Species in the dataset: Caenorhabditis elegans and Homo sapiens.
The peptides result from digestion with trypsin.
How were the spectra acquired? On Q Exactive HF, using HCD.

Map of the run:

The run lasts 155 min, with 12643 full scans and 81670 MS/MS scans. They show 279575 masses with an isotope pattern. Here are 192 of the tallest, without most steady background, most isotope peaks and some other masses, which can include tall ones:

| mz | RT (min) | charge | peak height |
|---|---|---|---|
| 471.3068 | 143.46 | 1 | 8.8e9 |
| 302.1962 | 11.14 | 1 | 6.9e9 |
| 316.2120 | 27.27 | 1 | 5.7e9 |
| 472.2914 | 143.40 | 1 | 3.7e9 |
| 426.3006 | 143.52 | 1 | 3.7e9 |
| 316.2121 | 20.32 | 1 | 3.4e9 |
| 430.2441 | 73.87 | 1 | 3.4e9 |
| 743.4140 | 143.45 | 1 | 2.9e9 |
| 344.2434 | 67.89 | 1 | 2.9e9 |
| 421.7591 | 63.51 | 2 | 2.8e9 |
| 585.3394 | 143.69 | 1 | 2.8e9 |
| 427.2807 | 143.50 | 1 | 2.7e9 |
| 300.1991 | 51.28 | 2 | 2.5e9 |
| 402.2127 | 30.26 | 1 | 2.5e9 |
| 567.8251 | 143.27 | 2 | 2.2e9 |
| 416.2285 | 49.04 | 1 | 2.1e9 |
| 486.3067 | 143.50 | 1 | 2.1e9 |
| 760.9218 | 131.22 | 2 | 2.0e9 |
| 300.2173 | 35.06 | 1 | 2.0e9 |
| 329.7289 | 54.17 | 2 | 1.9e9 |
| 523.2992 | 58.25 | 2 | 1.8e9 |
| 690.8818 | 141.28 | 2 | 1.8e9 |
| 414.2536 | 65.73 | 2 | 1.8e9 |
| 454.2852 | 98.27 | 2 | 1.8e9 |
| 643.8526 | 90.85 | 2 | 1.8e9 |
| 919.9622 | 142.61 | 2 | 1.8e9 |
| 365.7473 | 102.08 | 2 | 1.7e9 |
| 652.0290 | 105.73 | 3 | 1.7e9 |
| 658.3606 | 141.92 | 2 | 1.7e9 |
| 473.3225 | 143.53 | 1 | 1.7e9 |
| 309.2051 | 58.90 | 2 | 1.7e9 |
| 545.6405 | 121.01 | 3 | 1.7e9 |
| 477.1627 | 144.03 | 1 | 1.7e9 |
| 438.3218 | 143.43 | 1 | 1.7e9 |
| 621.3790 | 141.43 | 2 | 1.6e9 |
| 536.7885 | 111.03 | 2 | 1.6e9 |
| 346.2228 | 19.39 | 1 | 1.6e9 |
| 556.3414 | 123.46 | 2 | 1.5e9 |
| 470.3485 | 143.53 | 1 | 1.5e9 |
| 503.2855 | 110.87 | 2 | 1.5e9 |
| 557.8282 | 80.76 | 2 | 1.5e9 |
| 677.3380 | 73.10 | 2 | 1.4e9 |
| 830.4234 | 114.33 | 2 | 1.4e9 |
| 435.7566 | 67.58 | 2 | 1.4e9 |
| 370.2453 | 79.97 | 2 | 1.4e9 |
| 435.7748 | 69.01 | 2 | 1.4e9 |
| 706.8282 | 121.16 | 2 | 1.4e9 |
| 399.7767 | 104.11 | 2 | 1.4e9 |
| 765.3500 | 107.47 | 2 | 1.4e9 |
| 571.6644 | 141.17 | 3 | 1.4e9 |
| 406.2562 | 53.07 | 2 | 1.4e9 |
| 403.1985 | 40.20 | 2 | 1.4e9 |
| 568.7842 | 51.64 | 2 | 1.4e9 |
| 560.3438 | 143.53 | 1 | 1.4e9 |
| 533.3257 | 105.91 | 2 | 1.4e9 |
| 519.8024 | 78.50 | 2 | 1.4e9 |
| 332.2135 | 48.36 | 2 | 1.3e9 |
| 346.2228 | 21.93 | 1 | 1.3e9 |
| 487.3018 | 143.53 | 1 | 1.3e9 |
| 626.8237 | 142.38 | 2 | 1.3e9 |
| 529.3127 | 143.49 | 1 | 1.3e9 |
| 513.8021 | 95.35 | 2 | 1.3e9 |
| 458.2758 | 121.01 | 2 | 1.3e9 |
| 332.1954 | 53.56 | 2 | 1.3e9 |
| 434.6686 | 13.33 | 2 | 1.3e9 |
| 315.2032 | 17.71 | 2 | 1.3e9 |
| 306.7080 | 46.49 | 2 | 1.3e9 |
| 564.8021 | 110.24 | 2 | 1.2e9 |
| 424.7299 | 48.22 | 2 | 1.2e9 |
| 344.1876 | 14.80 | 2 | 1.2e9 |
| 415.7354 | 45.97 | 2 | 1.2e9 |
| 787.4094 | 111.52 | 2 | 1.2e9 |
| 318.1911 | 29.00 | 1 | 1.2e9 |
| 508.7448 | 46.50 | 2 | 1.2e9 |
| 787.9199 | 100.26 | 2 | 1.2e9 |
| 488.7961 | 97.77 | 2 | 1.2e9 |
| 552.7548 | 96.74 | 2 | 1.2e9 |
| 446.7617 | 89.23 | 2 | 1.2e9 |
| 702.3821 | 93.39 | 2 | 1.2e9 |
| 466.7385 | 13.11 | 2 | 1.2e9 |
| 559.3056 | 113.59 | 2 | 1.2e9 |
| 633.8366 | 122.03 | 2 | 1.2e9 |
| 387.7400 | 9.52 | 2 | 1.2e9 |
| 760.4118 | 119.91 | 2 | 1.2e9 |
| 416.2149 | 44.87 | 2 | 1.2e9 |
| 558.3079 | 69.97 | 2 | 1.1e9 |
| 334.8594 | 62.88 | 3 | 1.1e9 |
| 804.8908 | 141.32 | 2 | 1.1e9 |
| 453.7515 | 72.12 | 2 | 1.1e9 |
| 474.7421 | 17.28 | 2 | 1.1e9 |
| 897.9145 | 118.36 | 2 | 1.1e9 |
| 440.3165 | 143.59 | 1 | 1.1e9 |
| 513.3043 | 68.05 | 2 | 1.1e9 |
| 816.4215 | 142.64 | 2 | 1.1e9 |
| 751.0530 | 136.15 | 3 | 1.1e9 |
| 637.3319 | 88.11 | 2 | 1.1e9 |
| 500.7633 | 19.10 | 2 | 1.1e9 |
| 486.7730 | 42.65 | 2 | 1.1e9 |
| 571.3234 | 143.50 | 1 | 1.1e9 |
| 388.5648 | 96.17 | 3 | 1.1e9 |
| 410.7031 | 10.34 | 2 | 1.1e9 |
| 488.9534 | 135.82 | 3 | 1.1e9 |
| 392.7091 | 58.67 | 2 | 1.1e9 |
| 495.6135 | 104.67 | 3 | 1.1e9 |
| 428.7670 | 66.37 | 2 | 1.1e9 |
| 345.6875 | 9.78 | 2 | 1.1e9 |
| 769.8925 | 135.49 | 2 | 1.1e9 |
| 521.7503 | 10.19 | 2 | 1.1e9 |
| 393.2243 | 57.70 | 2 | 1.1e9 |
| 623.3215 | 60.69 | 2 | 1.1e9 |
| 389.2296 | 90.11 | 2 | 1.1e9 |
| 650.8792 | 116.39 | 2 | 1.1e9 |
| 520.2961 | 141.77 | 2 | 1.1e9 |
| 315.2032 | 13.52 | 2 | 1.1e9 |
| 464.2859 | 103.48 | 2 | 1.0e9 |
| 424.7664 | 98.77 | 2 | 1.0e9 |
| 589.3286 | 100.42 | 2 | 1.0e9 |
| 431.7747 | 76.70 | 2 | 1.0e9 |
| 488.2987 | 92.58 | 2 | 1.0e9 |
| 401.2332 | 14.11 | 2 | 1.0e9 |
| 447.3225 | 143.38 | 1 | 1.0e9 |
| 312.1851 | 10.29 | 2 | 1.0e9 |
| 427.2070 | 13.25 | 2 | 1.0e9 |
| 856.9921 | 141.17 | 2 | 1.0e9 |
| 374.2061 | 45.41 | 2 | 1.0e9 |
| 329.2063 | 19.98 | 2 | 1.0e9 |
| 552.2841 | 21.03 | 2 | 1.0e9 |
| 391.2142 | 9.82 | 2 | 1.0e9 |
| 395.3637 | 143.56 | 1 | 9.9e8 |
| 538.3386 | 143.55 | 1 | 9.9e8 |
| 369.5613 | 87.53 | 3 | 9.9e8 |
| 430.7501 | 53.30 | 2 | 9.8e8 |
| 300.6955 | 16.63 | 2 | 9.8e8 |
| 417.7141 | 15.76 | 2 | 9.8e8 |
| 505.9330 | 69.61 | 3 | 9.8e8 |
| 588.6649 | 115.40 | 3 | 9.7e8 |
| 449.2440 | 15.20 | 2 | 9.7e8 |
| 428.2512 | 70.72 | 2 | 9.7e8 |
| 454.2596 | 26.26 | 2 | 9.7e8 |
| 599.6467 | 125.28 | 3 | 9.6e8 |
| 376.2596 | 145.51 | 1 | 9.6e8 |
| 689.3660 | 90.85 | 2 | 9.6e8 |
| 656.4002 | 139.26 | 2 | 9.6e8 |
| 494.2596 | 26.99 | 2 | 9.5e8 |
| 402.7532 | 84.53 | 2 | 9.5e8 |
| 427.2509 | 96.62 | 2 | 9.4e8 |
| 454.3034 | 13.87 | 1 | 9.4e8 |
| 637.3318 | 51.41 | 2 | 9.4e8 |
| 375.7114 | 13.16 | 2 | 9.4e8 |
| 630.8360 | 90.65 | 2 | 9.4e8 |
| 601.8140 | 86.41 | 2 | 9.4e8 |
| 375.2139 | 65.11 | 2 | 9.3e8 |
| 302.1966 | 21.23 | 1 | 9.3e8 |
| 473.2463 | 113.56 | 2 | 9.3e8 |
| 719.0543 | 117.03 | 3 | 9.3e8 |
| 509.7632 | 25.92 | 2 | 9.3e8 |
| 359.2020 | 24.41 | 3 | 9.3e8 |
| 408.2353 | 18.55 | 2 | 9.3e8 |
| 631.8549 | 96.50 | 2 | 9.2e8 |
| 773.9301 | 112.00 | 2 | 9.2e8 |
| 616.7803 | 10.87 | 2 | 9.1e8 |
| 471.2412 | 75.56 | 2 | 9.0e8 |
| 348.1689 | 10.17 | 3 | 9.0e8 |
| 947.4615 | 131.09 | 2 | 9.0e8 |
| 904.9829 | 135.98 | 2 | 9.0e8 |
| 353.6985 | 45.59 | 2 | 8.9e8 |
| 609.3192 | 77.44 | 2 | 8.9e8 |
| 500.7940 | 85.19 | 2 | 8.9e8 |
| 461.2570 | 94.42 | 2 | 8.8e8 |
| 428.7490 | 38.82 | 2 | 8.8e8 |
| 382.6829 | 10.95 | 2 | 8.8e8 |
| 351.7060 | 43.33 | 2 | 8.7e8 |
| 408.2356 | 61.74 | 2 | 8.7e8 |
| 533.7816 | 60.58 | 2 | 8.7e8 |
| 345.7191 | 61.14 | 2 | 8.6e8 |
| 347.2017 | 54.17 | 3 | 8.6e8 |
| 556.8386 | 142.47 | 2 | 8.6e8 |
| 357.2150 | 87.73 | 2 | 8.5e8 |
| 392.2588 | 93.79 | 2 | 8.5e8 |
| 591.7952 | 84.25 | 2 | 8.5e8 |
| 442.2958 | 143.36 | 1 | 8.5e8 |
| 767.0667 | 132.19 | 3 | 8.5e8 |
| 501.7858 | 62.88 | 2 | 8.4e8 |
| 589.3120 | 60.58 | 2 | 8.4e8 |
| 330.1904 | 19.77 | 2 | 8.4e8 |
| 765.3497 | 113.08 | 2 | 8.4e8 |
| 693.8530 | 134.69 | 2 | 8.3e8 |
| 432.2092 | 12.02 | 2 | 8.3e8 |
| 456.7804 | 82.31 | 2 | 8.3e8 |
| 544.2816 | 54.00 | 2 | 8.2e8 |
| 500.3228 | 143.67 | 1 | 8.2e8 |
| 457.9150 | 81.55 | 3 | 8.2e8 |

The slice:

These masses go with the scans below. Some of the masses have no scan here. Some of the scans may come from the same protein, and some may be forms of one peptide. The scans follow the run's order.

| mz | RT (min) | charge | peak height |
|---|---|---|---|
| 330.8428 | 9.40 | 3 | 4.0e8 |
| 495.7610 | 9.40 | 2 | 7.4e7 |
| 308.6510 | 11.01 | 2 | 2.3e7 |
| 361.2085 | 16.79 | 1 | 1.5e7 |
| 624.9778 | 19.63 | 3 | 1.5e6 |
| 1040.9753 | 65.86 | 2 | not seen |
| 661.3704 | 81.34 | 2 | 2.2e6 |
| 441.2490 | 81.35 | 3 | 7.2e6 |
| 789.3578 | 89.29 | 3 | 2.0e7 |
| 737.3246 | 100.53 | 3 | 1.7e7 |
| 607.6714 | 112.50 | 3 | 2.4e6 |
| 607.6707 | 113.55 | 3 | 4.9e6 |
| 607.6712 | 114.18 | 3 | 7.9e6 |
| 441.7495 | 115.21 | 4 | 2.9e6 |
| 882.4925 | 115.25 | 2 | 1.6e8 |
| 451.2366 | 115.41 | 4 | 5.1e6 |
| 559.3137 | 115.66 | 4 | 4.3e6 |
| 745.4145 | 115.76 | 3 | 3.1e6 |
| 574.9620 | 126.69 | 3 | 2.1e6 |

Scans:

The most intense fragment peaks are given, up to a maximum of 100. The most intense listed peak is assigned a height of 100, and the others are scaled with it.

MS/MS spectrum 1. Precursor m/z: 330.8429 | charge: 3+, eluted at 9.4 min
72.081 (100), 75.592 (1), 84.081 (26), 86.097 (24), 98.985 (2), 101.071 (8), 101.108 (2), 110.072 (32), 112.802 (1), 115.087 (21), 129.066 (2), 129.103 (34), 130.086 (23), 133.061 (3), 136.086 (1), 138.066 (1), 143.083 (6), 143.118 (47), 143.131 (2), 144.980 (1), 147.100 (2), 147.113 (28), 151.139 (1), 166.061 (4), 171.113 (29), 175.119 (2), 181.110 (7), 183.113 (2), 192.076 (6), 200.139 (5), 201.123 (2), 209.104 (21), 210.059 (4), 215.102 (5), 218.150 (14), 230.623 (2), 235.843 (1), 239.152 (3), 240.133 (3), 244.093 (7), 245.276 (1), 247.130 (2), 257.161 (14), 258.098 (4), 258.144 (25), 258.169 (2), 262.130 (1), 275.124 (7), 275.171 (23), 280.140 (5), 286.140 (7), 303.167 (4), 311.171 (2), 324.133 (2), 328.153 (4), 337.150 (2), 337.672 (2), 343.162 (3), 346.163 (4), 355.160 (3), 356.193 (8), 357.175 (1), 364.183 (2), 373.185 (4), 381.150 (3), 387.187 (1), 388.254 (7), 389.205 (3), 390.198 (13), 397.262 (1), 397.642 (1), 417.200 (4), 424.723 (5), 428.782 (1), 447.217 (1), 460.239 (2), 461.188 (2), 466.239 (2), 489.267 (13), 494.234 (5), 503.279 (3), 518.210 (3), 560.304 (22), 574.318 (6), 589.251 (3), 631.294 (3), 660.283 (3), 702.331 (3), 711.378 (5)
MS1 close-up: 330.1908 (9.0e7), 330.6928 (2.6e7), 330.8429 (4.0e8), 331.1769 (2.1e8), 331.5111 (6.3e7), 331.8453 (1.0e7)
Putative peptide: AAHHADGLAK
Confidence in the match: firm
Other contenders: none close
Protein: Small ribosomal subunit protein eS12 (rps-12, P49196)
Interpreted peaks: y1 147.11; y2 218.15; y4 388.25; y5 503.28; y6 574.32; y7 711.38; y7++ 356.19; y8++ 424.72; y9++ 460.24; b2 143.08; b3 280.14; b4 417.20; b4++ 209.10; b7 660.28; b8++ 387.19; y1-H2O 129.10; y1-NH3 130.09; y2-H2O 200.14; y2-NH3 201.12; b3-H2O 262.13; a2 115.09; a4 389.21; int ADG 244.09; int DGL 286.14; int HAD 324.13; int AHH 346.16; int ADGL 357.18; int HADG 381.15; int HHAD 461.19; immonium K-NH3 84.08; immonium L/I 86.10; immonium K 101.11; immonium H 110.07

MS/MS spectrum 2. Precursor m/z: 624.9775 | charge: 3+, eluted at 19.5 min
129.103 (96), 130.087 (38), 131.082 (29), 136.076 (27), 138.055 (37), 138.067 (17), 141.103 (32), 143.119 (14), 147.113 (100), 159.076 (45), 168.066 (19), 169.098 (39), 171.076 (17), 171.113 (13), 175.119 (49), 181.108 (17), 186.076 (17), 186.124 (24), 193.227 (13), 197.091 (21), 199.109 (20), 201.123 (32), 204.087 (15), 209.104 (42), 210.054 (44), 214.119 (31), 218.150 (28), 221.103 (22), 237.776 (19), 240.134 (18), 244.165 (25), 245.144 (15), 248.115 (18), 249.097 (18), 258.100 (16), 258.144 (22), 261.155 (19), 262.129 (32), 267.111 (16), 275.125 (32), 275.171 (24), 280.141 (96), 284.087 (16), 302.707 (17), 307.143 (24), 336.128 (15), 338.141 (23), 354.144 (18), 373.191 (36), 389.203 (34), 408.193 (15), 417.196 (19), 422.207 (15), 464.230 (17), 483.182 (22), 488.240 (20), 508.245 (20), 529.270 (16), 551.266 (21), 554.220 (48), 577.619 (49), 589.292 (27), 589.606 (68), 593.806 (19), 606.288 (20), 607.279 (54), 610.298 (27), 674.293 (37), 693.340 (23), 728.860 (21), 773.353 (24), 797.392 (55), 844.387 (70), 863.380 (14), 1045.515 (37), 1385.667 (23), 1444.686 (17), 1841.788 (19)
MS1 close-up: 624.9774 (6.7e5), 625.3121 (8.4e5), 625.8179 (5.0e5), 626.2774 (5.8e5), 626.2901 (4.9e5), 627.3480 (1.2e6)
Relative to scan 1, this peptide measures about 882.40 Da heavier. Shared peaks include scan 1's b3, b4, b4++ and y1. Moved by the same mass, divided by the ion's charge: scan 1's y5 to 1385.67 (y12 here), y7++ to 797.39 (y14++ here).
Putative peptide: AAHHADGLAK(+57.02)GLHETC(+57.02)K
Confidence in the match: fair
Other contenders: none close
Protein: Small ribosomal subunit protein eS12 (rps-12, P49196), if the peptide is right
Interpreted peaks: y1 147.11; y2 307.14; y3 408.19; y5 674.29; y7 844.39; y12 1385.67; y12++ 693.34; y13++ 728.86; y14++ 797.39; y15+++ 577.62; b3 280.14; b4 417.20; b4++ 209.10; b5 488.24; y1-H2O 129.10; y1-NH3 130.09; b3-H2O 262.13; a4 389.20

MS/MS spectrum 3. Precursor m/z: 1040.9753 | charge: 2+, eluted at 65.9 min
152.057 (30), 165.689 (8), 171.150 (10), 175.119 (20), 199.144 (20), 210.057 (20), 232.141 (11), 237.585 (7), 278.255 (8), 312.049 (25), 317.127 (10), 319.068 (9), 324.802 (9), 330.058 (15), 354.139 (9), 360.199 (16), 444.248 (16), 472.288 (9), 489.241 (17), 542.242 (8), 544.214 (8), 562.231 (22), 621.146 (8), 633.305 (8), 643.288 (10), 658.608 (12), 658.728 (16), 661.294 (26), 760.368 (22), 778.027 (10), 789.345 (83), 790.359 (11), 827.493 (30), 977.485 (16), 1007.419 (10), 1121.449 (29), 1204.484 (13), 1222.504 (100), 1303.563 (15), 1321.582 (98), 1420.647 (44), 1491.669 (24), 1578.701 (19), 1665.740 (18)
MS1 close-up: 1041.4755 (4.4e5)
Putative peptide: VVGC(+57.02)SSAVVTNW(+31.99)GNEEQGR
Confidence in the match: good
Other contenders: none close
Protein: Small ribosomal subunit protein eS12 (rps-12, P49196)
Interpreted peaks: y1 175.12; y2 232.14; y3 360.20; y4 489.24; y7 789.35; y8 1007.42; y9 1121.45; y10 1222.50; y11 1321.58; y12 1420.65; y13 1491.67; y14 1578.70; y15 1665.74; b2 199.14; b7 661.29; b8 760.37; y10-H2O 1204.48; y11-H2O 1303.56; b7-H2O 643.29; a2 171.15; a7 633.31; int VGC(+57.02) 317.13

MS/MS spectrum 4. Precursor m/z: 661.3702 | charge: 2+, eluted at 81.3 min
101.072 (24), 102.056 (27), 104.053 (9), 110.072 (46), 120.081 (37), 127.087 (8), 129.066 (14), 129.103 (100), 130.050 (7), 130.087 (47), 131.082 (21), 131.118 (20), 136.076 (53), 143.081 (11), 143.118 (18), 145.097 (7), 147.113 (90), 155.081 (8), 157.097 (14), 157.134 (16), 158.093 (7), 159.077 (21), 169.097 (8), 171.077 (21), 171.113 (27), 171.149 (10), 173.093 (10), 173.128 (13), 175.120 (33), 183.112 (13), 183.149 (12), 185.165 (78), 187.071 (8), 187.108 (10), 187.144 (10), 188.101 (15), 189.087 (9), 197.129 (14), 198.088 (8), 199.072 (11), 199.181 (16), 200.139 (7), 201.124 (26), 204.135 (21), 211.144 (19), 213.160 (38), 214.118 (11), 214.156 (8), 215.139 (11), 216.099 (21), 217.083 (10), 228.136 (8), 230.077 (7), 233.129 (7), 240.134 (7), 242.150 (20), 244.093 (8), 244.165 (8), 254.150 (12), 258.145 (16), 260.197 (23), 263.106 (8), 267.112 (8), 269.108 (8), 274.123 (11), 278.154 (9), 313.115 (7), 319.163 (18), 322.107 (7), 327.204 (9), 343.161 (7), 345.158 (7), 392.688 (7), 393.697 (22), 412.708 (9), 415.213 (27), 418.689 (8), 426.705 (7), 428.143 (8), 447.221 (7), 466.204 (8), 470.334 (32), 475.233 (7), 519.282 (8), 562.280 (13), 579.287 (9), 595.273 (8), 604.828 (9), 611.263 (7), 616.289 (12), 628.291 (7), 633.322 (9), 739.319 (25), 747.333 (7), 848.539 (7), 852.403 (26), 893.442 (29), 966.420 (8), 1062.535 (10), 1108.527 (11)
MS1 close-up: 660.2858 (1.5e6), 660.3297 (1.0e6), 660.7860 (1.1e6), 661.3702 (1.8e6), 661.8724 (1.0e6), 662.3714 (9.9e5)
Putative peptide: LC(+57.02)AEHQIPLIK
Confidence in the match: firm
Other contenders: none close
Protein: Small ribosomal subunit protein eS12 (rps-12, P49196)
Interpreted peaks: y1 147.11; y2 260.20; y4 470.33; y7 848.54; y10++ 604.83; b2 274.12; b3 345.16; b5 611.26; b6 739.32; b7 852.40; b7++ 426.71; b8++ 475.23; b9 1062.54; y1-H2O 129.10; y1-NH3 130.09; int AEHQ 466.20; immonium Q 101.07; immonium E 102.06; immonium H 110.07

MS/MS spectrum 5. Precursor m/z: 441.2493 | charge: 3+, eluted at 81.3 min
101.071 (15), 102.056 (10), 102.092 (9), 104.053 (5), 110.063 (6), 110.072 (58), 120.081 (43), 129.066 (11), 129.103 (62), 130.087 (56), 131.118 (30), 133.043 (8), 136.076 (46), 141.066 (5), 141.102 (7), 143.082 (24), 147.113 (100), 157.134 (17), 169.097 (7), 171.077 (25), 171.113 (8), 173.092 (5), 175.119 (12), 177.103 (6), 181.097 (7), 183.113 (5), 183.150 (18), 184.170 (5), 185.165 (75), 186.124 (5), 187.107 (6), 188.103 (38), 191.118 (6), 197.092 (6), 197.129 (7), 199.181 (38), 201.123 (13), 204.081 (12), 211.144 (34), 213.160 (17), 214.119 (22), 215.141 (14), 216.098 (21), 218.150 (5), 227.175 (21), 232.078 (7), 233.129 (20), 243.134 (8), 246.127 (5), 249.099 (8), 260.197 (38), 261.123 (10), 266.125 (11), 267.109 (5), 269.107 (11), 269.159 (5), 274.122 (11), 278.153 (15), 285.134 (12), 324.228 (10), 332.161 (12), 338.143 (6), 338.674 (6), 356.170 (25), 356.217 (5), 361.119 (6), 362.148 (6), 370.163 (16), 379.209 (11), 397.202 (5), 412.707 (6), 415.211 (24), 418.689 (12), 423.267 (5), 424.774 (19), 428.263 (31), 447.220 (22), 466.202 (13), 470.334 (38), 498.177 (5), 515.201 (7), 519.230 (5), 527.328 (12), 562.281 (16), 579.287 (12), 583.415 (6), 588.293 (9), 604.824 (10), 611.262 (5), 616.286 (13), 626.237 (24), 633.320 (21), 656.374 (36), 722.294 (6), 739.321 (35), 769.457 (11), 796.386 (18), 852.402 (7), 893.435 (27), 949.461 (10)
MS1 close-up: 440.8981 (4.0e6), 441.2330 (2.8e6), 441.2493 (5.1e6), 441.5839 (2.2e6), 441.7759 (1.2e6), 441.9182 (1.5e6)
The same neutral mass as scan 4, at another charge and at about the same time. Shared peaks include that scan's b2, b5, b6, b7, y1, y2, y4 and y10++.
Putative peptide: LC(+57.02)AEHQIPLIK
Confidence in the match: firm
Other contenders: none close
Protein: Small ribosomal subunit protein eS12 (rps-12, P49196)
Interpreted peaks: y1 147.11; y2 260.20; y4 470.33; y5 583.42; y7++ 424.77; y10++ 604.82; b2 274.12; b5 611.26; b6 739.32; b6++ 370.16; b7 852.40; b8 949.46; y1-H2O 129.10; y1-NH3 130.09; b6-NH3 722.29; a2 246.13; int IPL 324.23; int AEH 338.14; int C(+57.02)AE 361.12; int HQI 379.21; int AEHQ 466.20; int C(+57.02)AEH 498.18; immonium Q 101.07; immonium E 102.06; immonium H 110.07; immonium C(cam) 133.04

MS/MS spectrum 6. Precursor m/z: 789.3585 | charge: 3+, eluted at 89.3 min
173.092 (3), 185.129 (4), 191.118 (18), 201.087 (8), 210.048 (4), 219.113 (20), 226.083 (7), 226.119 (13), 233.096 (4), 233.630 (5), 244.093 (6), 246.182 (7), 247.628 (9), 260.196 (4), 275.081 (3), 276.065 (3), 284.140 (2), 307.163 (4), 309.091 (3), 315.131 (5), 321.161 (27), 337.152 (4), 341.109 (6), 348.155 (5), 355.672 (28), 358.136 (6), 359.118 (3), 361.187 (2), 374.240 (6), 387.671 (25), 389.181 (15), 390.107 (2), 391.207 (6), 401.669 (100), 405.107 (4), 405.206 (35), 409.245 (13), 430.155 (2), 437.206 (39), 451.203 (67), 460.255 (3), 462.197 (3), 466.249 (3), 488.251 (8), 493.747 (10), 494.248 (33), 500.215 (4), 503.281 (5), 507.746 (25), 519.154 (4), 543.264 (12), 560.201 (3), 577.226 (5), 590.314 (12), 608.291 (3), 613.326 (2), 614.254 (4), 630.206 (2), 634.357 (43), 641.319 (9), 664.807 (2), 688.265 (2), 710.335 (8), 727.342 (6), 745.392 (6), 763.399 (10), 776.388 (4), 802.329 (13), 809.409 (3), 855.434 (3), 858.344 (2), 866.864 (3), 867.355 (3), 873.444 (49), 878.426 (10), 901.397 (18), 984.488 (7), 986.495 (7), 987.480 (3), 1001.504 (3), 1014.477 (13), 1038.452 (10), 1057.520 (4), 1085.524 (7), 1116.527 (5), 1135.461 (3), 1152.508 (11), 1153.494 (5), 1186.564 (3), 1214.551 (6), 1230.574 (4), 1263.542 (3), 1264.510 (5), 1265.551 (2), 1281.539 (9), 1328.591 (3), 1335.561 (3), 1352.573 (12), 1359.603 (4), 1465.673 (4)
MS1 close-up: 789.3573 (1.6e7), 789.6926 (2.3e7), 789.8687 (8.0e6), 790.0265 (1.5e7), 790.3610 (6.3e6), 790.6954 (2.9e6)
Putative peptide: no confident match

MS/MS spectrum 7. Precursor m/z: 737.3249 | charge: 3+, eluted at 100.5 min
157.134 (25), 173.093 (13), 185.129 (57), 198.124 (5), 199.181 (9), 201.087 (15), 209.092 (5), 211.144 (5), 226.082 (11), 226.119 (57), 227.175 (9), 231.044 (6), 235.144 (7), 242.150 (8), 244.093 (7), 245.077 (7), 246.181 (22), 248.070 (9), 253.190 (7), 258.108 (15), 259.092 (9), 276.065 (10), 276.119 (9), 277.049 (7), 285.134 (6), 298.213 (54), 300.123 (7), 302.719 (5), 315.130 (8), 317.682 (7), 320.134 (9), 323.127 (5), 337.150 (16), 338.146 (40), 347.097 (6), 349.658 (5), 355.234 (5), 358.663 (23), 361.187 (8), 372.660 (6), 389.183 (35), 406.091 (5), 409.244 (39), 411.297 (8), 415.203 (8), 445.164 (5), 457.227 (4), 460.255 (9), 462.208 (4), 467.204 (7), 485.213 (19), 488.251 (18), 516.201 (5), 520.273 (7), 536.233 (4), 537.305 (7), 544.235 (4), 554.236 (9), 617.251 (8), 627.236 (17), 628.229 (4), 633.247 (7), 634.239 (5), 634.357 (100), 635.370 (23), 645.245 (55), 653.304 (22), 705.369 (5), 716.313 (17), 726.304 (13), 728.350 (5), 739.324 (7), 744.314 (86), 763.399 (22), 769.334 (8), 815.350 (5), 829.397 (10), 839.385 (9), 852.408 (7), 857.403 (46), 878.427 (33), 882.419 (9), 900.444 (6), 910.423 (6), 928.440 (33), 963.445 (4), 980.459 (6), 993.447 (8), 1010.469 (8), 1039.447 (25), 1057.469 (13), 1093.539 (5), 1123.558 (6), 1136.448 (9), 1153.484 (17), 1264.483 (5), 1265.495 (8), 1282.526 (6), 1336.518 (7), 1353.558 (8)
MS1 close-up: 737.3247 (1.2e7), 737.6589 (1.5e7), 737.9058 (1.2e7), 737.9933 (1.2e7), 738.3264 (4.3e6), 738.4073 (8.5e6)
Putative peptide: EAHFC(+57.02)VLAEN(+0.98)C(+57.02)DEPQYVK
Confidence in the match: good
Other contenders: none close
Protein: Small ribosomal subunit protein eS12 (rps-12, P49196)
Interpreted peaks: y2 246.18; y3 409.24; y4 537.31; y5 634.36; y5++ 317.68; y6 763.40; y7 878.43; y9 1153.48; y10 1282.53; y11 1353.56; b2 201.09; b3 338.15; b4 485.21; b5 645.25; b5++ 323.13; b6 744.31; b6++ 372.66; b7 857.40; b8 928.44; b9 1057.47; y4-NH3 520.27; y9-NH3 1136.45; y10-NH3 1265.50; y10-NH3++ 633.25; b3-H2O 320.13; b4-H2O 467.20; b5-H2O 627.24; b6-H2O 726.30; b7-H2O 839.39; b8-H2O 910.42; a2 173.09; a5 617.25; a8 900.44; int LA-CO 157.13; int LA 185.13; int PQ-CO 198.12; int PQ 226.12; int EN(+0.98) 245.08; int N(+0.98)C(+57.02)-CO 248.07; int N(+0.98)C(+57.02) 276.07; int HF 285.13; int PQY 389.18; int HFC(+57.02) 445.16; int PQYV 488.25; int AHFC(+57.02) 516.20; int HFC(+57.02)V 544.24

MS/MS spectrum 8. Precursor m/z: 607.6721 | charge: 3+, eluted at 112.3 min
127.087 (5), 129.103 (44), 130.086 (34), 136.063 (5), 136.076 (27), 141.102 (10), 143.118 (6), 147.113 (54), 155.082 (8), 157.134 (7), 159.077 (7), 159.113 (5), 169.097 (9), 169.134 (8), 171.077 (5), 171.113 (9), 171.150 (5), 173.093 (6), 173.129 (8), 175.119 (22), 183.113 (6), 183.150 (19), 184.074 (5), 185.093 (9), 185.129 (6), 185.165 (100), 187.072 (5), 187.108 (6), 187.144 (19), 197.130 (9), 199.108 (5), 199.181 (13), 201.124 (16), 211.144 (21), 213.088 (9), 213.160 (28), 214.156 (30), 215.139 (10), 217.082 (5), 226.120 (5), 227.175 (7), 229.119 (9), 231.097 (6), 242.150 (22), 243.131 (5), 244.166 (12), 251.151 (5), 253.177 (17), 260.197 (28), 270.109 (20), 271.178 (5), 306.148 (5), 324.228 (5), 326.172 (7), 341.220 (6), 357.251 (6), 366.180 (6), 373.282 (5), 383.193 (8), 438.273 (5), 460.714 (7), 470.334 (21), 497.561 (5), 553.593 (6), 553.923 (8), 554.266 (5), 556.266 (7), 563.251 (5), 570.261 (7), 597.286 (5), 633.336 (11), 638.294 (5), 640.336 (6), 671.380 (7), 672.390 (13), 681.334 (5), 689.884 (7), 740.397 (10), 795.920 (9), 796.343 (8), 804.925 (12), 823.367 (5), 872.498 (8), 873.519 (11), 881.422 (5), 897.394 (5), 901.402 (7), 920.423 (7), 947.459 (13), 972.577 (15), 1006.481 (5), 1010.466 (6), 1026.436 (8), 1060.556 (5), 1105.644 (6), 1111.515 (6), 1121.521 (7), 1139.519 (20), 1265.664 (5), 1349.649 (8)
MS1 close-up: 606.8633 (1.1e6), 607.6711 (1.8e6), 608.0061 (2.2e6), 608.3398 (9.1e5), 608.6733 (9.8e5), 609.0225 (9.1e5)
Relative to scan 5, the neutral mass is about 499.27 Da heavier. Shared peaks include scan 5's y1, y2 and y4.
Putative peptide: LVETLC(+57.02)AEH(+57.02)QIPLIK
Confidence in the match: fair
Other contenders: LVETLC(+57.02)AE(+57.02)HQIPLIK - speculative
The peaks do not settle the modification site.
Protein: Small ribosomal subunit protein eS12 (rps-12, P49196), if the peptide is right
Interpreted peaks, assuming the first: y1 147.11; y2 260.20; y3 373.28; y3++ 187.14; y4 470.33; y9 1105.64; y10 1265.66; y10++ 633.34; y11++ 689.88; y12++ 740.40; y13++ 804.93; b2 213.16; y1-H2O 129.10; y1-NH3 130.09; y13-H2O++ 795.92; a2 185.17; int IPL 324.23

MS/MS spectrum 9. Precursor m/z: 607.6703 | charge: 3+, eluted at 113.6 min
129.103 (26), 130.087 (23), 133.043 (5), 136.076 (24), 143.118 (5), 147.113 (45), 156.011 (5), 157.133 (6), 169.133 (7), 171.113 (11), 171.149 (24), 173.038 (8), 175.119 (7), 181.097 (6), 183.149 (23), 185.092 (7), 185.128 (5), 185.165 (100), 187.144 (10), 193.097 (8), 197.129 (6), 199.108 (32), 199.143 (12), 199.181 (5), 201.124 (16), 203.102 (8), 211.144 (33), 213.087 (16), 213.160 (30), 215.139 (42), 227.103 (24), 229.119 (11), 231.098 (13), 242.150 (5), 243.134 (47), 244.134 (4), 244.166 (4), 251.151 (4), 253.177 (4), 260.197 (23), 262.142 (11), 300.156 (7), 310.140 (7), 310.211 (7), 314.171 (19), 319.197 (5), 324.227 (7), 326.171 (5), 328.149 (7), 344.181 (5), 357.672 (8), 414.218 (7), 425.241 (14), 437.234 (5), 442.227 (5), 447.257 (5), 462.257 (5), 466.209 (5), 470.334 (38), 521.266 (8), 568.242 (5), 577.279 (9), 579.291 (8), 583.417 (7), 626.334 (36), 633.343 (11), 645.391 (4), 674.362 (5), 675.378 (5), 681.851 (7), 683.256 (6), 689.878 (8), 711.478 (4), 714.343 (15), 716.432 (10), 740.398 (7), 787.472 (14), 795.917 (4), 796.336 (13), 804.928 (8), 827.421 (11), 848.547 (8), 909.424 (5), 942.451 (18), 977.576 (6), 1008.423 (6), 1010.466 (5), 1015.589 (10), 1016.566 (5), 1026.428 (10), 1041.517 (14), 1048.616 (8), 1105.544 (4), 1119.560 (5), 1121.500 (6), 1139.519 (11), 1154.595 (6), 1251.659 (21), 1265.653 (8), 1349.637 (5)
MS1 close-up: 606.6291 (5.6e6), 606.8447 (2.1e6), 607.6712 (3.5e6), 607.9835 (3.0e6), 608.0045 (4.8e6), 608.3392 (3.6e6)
Putative peptide: LVETLC(+57.02)AEH(+57.02)QIPLIK
Confidence in the match: tentative
Other contenders: LVETLC(+57.02)AE(+57.02)HQIPLIK - speculative
The peaks do not settle the modification site.
Protein: Small ribosomal subunit protein eS12 (rps-12, P49196), if the peptide is right
Interpreted peaks, assuming the first: y1 147.11; y2 260.20; y3++ 187.14; y4 470.33; y5 583.42; y6 711.48; y10 1265.65; y10++ 633.34; y11++ 689.88; y12++ 740.40; y13++ 804.93; b2 213.16; y1-H2O 129.10; y1-NH3 130.09; y13-H2O++ 795.92; b4-H2O 425.24; a2 185.17; int IPL 324.23; int ETL-H2O 326.17; int ETL 344.18; immonium C(cam) 133.04

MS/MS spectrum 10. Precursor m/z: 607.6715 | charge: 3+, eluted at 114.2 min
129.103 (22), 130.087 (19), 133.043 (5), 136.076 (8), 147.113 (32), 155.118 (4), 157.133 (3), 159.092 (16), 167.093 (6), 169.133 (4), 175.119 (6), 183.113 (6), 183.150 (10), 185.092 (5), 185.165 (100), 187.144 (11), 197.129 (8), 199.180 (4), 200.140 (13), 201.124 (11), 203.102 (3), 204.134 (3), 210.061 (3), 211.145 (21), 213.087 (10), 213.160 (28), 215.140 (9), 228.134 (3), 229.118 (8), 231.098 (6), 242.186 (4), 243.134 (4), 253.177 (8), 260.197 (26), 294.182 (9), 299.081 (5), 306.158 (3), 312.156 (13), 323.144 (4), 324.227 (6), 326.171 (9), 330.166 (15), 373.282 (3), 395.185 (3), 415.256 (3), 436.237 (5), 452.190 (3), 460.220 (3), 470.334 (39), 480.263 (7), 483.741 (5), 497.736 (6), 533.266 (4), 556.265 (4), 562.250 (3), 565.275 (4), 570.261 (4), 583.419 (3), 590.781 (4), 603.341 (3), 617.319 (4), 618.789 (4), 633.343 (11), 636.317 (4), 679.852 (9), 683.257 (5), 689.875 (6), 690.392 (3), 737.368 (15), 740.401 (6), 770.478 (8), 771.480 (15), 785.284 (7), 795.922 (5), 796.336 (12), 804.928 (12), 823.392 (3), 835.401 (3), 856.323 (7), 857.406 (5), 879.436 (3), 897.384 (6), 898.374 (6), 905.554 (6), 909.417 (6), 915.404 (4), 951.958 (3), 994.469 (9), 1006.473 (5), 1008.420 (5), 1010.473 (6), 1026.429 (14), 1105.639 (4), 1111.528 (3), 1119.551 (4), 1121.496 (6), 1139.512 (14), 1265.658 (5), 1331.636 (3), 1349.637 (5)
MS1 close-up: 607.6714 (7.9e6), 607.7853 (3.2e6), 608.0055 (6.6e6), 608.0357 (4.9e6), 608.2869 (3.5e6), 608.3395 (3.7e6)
Relative to scan 5, the neutral mass is about 499.27 Da heavier. Recurring here: that scan's y1, y2, y4 and y5.
Putative peptide: LVETLC(+57.02)AEH(+57.02)QIPLIK
Confidence in the match: fair
Other contenders: none close
Protein: Small ribosomal subunit protein eS12 (rps-12, P49196), if the peptide is right
Interpreted peaks: y1 147.11; y2 260.20; y3 373.28; y3++ 187.14; y4 470.33; y5 583.42; y7 905.55; y9 1105.64; y10 1265.66; y10++ 633.34; y11++ 689.88; y12++ 740.40; y13++ 804.93; b2 213.16; y1-H2O 129.10; y1-NH3 130.09; y2-H2O 242.19; y13-H2O++ 795.92; a2 185.17; int VET-H2O 312.16; int IPL 324.23; int VET 330.17; int EH(+57.02)Q 452.19; int EH(+57.02)QI 565.28; immonium C(cam) 133.04

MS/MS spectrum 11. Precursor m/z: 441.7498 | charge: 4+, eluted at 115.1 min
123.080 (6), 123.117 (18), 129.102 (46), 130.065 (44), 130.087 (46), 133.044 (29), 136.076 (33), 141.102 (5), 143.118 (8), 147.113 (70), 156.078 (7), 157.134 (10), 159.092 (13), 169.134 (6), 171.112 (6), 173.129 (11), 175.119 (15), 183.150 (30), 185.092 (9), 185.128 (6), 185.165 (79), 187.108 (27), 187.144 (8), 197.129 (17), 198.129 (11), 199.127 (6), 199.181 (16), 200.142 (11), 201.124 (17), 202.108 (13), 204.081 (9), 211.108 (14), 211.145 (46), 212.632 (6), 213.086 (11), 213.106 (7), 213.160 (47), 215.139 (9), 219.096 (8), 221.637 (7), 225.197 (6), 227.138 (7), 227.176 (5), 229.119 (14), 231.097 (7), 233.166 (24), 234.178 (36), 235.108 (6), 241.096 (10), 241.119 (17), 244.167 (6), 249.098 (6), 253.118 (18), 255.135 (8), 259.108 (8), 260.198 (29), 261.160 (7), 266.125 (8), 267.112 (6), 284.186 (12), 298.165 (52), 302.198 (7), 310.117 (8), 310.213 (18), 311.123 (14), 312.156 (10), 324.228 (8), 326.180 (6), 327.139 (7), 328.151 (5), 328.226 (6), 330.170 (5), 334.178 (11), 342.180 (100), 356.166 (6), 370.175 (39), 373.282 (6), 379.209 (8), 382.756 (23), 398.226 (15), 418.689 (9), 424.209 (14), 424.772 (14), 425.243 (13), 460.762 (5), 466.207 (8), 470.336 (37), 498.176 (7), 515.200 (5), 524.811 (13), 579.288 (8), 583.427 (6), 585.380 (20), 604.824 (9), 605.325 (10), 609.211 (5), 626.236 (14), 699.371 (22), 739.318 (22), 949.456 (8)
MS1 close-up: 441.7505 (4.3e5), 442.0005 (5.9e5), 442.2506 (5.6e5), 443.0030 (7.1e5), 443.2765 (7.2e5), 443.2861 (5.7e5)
Compared with scan 5, this peptide measures about 442.24 Da heavier. The peaks in common include scan 5's y1, y2, y4, y5, y7++ and y10++.
Putative peptide: LVETLC(+57.02)AEHQIPLIK
Confidence in the match: firm
Other contenders: none close
Protein: Small ribosomal subunit protein eS12 (rps-12, P49196)
Interpreted peaks: y1 147.11; y2 260.20; y3 373.28; y3++ 187.14; y4 470.34; y5 583.43; y7++ 424.77; y9++ 524.81; y10++ 604.82; b2 213.16; y1-H2O 129.10; y1-NH3 130.09; b4-H2O 425.24; a2 185.17; int IPL 324.23; int HQI 379.21; int AEHQ 466.21; int C(+57.02)AEH 498.18; immonium C(cam) 133.04; y10++ M+1 605.33

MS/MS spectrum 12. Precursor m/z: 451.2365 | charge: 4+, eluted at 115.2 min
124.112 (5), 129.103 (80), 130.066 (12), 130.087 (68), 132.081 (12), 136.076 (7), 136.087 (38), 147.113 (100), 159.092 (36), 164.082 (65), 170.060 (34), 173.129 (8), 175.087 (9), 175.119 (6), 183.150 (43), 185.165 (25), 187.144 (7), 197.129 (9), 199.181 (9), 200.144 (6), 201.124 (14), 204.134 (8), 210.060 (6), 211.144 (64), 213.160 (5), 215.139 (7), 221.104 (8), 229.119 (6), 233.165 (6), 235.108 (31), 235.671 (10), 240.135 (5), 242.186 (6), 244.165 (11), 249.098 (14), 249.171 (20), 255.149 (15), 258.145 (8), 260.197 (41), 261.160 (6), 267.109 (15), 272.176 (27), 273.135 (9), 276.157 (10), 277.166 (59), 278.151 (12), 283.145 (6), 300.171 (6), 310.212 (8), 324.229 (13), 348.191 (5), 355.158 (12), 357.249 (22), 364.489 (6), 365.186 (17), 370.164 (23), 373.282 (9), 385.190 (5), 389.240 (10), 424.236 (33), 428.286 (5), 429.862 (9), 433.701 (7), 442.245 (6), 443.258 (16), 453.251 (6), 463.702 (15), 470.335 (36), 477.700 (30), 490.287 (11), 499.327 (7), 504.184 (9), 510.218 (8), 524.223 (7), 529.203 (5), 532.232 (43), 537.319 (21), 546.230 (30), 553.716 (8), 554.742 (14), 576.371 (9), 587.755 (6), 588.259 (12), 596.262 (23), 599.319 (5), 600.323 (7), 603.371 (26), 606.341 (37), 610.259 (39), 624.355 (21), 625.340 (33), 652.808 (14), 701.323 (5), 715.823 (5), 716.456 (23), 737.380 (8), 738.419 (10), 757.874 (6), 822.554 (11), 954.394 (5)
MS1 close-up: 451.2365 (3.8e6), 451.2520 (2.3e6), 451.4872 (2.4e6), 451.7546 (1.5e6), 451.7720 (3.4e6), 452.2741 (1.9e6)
Relative to scan 11, the neutral mass is about 37.95 Da heavier. The peaks in common include scan 11's b2, y1, y2, y3, y3++ and y4.
Putative peptide: LVETLC(+57.02)AEHQIPLIK with a calcium ion in place of two protons (+37.947 Da); the site is not settled
Confidence in the match: good
Other contenders: none close
Protein: Small ribosomal subunit protein eS12 (rps-12, P49196)
Interpreted peaks: y1 147.11; y2 260.20; y3 373.28; y3++ 187.14; y4 470.34; y4++ 235.67; b2 213.16; b8 954.39; b9++ 546.23; b10++ 610.26; y1-H2O 129.10; y1-NH3 130.09; y2-H2O 242.19; a2 185.17; int IPL 324.23

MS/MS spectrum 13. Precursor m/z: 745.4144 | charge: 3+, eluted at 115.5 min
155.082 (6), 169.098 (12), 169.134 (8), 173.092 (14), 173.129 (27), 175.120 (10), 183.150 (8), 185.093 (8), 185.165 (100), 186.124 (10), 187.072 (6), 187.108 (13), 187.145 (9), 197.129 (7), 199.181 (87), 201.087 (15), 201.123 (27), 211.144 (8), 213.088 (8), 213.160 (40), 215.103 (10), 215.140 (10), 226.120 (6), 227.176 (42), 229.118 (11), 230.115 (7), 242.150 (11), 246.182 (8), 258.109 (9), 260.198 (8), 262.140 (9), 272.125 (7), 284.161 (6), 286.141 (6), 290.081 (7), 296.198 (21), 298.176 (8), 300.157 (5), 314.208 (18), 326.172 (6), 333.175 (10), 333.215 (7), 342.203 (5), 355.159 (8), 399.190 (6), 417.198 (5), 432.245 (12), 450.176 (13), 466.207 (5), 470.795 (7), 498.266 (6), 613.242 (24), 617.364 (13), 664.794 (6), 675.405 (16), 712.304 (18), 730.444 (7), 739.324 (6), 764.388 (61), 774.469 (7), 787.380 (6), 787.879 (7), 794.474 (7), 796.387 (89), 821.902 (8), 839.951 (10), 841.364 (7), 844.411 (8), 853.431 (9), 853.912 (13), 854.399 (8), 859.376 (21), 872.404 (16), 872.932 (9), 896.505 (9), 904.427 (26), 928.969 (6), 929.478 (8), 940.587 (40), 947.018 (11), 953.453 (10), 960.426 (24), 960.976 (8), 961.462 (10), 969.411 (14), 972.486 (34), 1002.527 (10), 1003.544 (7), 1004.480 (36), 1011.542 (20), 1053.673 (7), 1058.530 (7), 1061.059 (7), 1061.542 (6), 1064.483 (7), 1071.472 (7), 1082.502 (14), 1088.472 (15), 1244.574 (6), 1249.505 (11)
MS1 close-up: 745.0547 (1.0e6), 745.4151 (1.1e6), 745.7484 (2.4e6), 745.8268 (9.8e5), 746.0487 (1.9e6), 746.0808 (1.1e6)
Compared with scan 11, this peptide measures about 470.25 Da heavier. Recurring here: scan 11's b2. Moved by the same mass, divided by the ion's charge: that scan's y1 to 617.36 (y5 here), y2 to 730.44 (y6 here), y4 to 940.59 (y8 here), y5 to 1053.67 (y9 here), y10++ to 839.95 (y14++ here).
Putative peptide: LVETLC(+57.02)AEHQIPLIK(+57.02)VADK
Confidence in the match: good
Other contenders: none close
Protein: Small ribosomal subunit protein eS12 (rps-12, P49196)
Interpreted peaks: y2 262.14; y3 333.18; y4 432.25; y5 617.36; y6 730.44; y8 940.59; y8++ 470.80; y9 1053.67; y14++ 839.95; y15++ 896.51; y16++ 947.02; y17++ 1011.54; y18++ 1061.06; b2 213.16; b3 342.20; y17-H2O++ 1002.53; a2 185.17; a3 314.21; int VAD 286.14; int AEHQ 466.21

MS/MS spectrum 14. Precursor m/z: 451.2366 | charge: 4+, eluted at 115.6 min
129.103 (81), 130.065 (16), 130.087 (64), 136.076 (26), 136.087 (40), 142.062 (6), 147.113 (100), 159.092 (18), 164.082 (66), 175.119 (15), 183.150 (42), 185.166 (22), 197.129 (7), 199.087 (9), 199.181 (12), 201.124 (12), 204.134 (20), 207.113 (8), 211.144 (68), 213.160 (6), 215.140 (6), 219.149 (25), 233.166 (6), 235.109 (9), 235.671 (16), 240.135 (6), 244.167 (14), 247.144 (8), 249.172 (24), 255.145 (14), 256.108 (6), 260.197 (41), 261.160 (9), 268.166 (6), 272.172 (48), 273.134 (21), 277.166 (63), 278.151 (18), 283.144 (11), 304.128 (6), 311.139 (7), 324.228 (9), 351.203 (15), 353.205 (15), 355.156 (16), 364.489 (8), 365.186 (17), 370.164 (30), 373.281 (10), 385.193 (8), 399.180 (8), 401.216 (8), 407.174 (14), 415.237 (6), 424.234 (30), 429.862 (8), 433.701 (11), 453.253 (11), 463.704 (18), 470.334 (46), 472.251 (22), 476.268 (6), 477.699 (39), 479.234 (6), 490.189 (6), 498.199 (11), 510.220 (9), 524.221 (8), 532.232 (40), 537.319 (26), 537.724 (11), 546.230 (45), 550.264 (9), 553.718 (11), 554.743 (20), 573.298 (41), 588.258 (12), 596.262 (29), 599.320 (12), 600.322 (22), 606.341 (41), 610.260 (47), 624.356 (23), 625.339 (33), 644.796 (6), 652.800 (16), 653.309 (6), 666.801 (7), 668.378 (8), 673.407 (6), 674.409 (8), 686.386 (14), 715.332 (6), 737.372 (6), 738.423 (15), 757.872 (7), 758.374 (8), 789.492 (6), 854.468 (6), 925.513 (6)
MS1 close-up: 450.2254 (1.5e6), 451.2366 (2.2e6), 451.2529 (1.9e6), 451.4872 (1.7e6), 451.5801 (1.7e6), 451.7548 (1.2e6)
Same precursor as scan 12 and at about the same time. Shared peaks include that scan's b2, b9++, b10++, y1, y2, y3, y4 and y4++.
Putative peptide: LVETLC(+57.02)AEHQIPLIK with a calcium ion in place of two protons (+37.947 Da); the site is not settled
Confidence in the match: good
Other contenders: none close
Protein: Small ribosomal subunit protein eS12 (rps-12, P49196)
Interpreted peaks: y1 147.11; y2 260.20; y3 373.28; y4 470.33; y4++ 235.67; b2 213.16; b9++ 546.23; b10++ 610.26; b11++ 666.80; b12++ 715.33; y1-H2O 129.10; y1-NH3 130.09; a2 185.17; int IPL 324.23

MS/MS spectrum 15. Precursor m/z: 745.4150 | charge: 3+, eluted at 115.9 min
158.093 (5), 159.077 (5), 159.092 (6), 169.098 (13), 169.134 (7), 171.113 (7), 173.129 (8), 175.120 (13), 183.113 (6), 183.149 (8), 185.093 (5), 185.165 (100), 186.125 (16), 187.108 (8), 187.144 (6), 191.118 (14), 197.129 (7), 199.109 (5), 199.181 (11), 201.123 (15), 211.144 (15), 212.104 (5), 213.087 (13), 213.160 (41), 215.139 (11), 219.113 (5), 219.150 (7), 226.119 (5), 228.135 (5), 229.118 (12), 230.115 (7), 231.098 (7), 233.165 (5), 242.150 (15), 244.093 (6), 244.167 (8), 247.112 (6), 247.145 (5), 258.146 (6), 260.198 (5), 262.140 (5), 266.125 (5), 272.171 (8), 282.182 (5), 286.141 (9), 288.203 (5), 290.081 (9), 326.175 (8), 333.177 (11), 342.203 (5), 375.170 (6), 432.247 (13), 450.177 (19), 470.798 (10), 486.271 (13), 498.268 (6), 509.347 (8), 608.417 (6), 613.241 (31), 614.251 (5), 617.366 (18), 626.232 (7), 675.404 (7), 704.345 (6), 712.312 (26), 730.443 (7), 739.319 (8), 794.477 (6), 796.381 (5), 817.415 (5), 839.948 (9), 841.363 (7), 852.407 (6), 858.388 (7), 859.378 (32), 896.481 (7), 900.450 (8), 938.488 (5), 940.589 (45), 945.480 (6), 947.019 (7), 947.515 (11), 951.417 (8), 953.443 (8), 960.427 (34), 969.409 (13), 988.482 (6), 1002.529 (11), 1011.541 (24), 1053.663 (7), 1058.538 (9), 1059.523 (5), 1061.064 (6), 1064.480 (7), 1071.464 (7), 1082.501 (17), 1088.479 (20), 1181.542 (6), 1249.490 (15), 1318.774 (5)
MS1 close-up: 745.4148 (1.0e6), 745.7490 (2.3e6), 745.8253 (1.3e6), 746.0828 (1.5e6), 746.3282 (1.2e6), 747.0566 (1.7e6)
Same precursor as scan 13 and at about the same time. The peaks in common include scan 13's y6, y8, y8++, y9, y14++, y16++, y17++ and y18++.
Putative peptide: LVETLC(+57.02)AEHQIPLIK(+57.02)VADK
Confidence in the match: good
Other contenders: none close
Protein: Small ribosomal subunit protein eS12 (rps-12, P49196)
Interpreted peaks: y2 262.14; y3 333.18; y4 432.25; y5 617.37; y6 730.44; y8 940.59; y8++ 470.80; y9 1053.66; y11 1318.77; y14++ 839.95; y15++ 896.48; y16++ 947.02; y17++ 1011.54; y18++ 1061.06; b2 213.16; b3 342.20; b10 1181.54; y16-NH3++ 938.49; y17-H2O++ 1002.53; a2 185.17; int VAD 286.14; int TLC(+57.02) 375.17; int PLIK(+57.02) 509.35; int PLIK(+57.02)V 608.42; y16++ M+1 947.52

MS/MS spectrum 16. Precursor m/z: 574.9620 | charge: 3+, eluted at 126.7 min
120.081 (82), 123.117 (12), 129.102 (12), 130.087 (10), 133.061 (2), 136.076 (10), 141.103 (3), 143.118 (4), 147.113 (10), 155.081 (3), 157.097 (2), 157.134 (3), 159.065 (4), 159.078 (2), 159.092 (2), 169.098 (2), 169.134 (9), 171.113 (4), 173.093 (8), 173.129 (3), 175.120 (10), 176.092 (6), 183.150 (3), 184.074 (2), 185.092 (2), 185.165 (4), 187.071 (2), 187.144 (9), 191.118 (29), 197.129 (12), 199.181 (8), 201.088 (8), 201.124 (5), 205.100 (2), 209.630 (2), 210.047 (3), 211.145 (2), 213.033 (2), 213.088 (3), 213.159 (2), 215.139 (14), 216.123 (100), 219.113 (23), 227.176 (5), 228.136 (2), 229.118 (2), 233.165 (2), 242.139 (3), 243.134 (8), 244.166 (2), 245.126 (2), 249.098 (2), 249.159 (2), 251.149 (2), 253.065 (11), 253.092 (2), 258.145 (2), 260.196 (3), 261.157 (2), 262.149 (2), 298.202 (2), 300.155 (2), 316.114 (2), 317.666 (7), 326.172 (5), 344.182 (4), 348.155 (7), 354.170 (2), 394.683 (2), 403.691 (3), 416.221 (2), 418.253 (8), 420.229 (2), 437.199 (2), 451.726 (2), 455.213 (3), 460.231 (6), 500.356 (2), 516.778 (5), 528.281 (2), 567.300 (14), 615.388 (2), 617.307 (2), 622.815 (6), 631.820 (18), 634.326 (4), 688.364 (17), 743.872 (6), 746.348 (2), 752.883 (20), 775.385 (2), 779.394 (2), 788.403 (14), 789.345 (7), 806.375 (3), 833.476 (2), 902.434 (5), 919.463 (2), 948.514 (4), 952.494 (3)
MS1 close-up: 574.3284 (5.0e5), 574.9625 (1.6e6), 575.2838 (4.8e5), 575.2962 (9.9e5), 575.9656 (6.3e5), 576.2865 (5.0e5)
Putative peptide: FAELETLLGDTDRSR
Confidence in the match: firm
Other contenders: none close
Protein: Pre-mRNA-splicing factor Syf1/CRNKL1-like C-terminal HAT-repeats domain-containing protein (syf-3, A9D4S6)
Interpreted peaks: y1 175.12; y2 262.15; y3 418.25; y3++ 209.63; y5 634.33; y5++ 317.67; y7 806.38; y7++ 403.69; y8 919.46; y8++ 460.23; y9++ 516.78; y10++ 567.30; y11++ 631.82; y12++ 688.36; y13++ 752.88; y14++ 788.40; b2 219.11; b3 348.16; y2-NH3 245.13; y5-NH3 617.31; y7-NH3 789.35; y7-H2O++ 394.68; y8-NH3 902.43; y11-H2O++ 622.82; y13-H2O++ 743.87; y14-H2O++ 779.39; a2 191.12; int LG-CO 143.12; int LG 171.11; int AE-CO 173.09; int TL-CO 187.14; int TL-H2O 197.13; int LL-CO 199.18; int AE 201.09; int TL 215.14; int LL 227.18; int EL 243.13; int LET-H2O 326.17; int LET 344.18; immonium F 120.08

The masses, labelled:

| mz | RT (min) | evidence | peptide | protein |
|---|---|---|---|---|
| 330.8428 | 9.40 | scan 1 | AAHHADGLAK | rps-12 |
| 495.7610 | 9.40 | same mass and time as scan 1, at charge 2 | AAHHADGLAK | rps-12 |
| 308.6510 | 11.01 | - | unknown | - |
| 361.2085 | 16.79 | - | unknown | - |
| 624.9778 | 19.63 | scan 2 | AAHHADGLAK(+57.02)GLHETC(+57.02)K (uncertain) | rps-12, if the peptide is right |
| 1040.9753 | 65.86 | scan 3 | VVGC(+57.02)SSAVVTNW(+31.99)GNEEQGR | rps-12 |
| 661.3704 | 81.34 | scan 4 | LC(+57.02)AEHQIPLIK | rps-12 |
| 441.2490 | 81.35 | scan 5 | LC(+57.02)AEHQIPLIK | rps-12 |
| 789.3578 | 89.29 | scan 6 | unknown | - |
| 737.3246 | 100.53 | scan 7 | EAHFC(+57.02)VLAEN(+0.98)C(+57.02)DEPQYVK | rps-12 |
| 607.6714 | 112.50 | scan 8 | LVETLC(+57.02)AEH(+57.02)QIPLIK (uncertain) | rps-12, if the peptide is right |
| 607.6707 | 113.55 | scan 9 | LVETLC(+57.02)AEH(+57.02)QIPLIK (only a guess) | rps-12, if the peptide is right |
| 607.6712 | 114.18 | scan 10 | LVETLC(+57.02)AEH(+57.02)QIPLIK (uncertain) | rps-12, if the peptide is right |
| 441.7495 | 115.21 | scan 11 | LVETLC(+57.02)AEHQIPLIK | rps-12 |
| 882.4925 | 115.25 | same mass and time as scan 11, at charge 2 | LVETLC(+57.02)AEHQIPLIK | rps-12 |
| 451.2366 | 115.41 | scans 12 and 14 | LVETLC(+57.02)AEHQIPLIK and a calcium ion in place of two protons (+37.947 Da), position not fixed by the fragments | rps-12 |
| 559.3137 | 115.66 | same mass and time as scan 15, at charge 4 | LVETLC(+57.02)AEHQIPLIK(+57.02)VADK | rps-12 |
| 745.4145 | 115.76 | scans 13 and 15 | LVETLC(+57.02)AEHQIPLIK(+57.02)VADK | rps-12 |
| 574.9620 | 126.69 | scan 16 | FAELETLLGDTDRSR | syf-3 |

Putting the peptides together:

- Scans 1, 3, 4, 5, 7, 11, 12, 13, 14 and 15: 6 peptides of Small ribosomal subunit protein eS12 (rps-12, P49196). These scans cover residues 32-41, 54-90 and 111-129 of its 140 residues. Scans 2, 8, 9 and 10 may belong here too.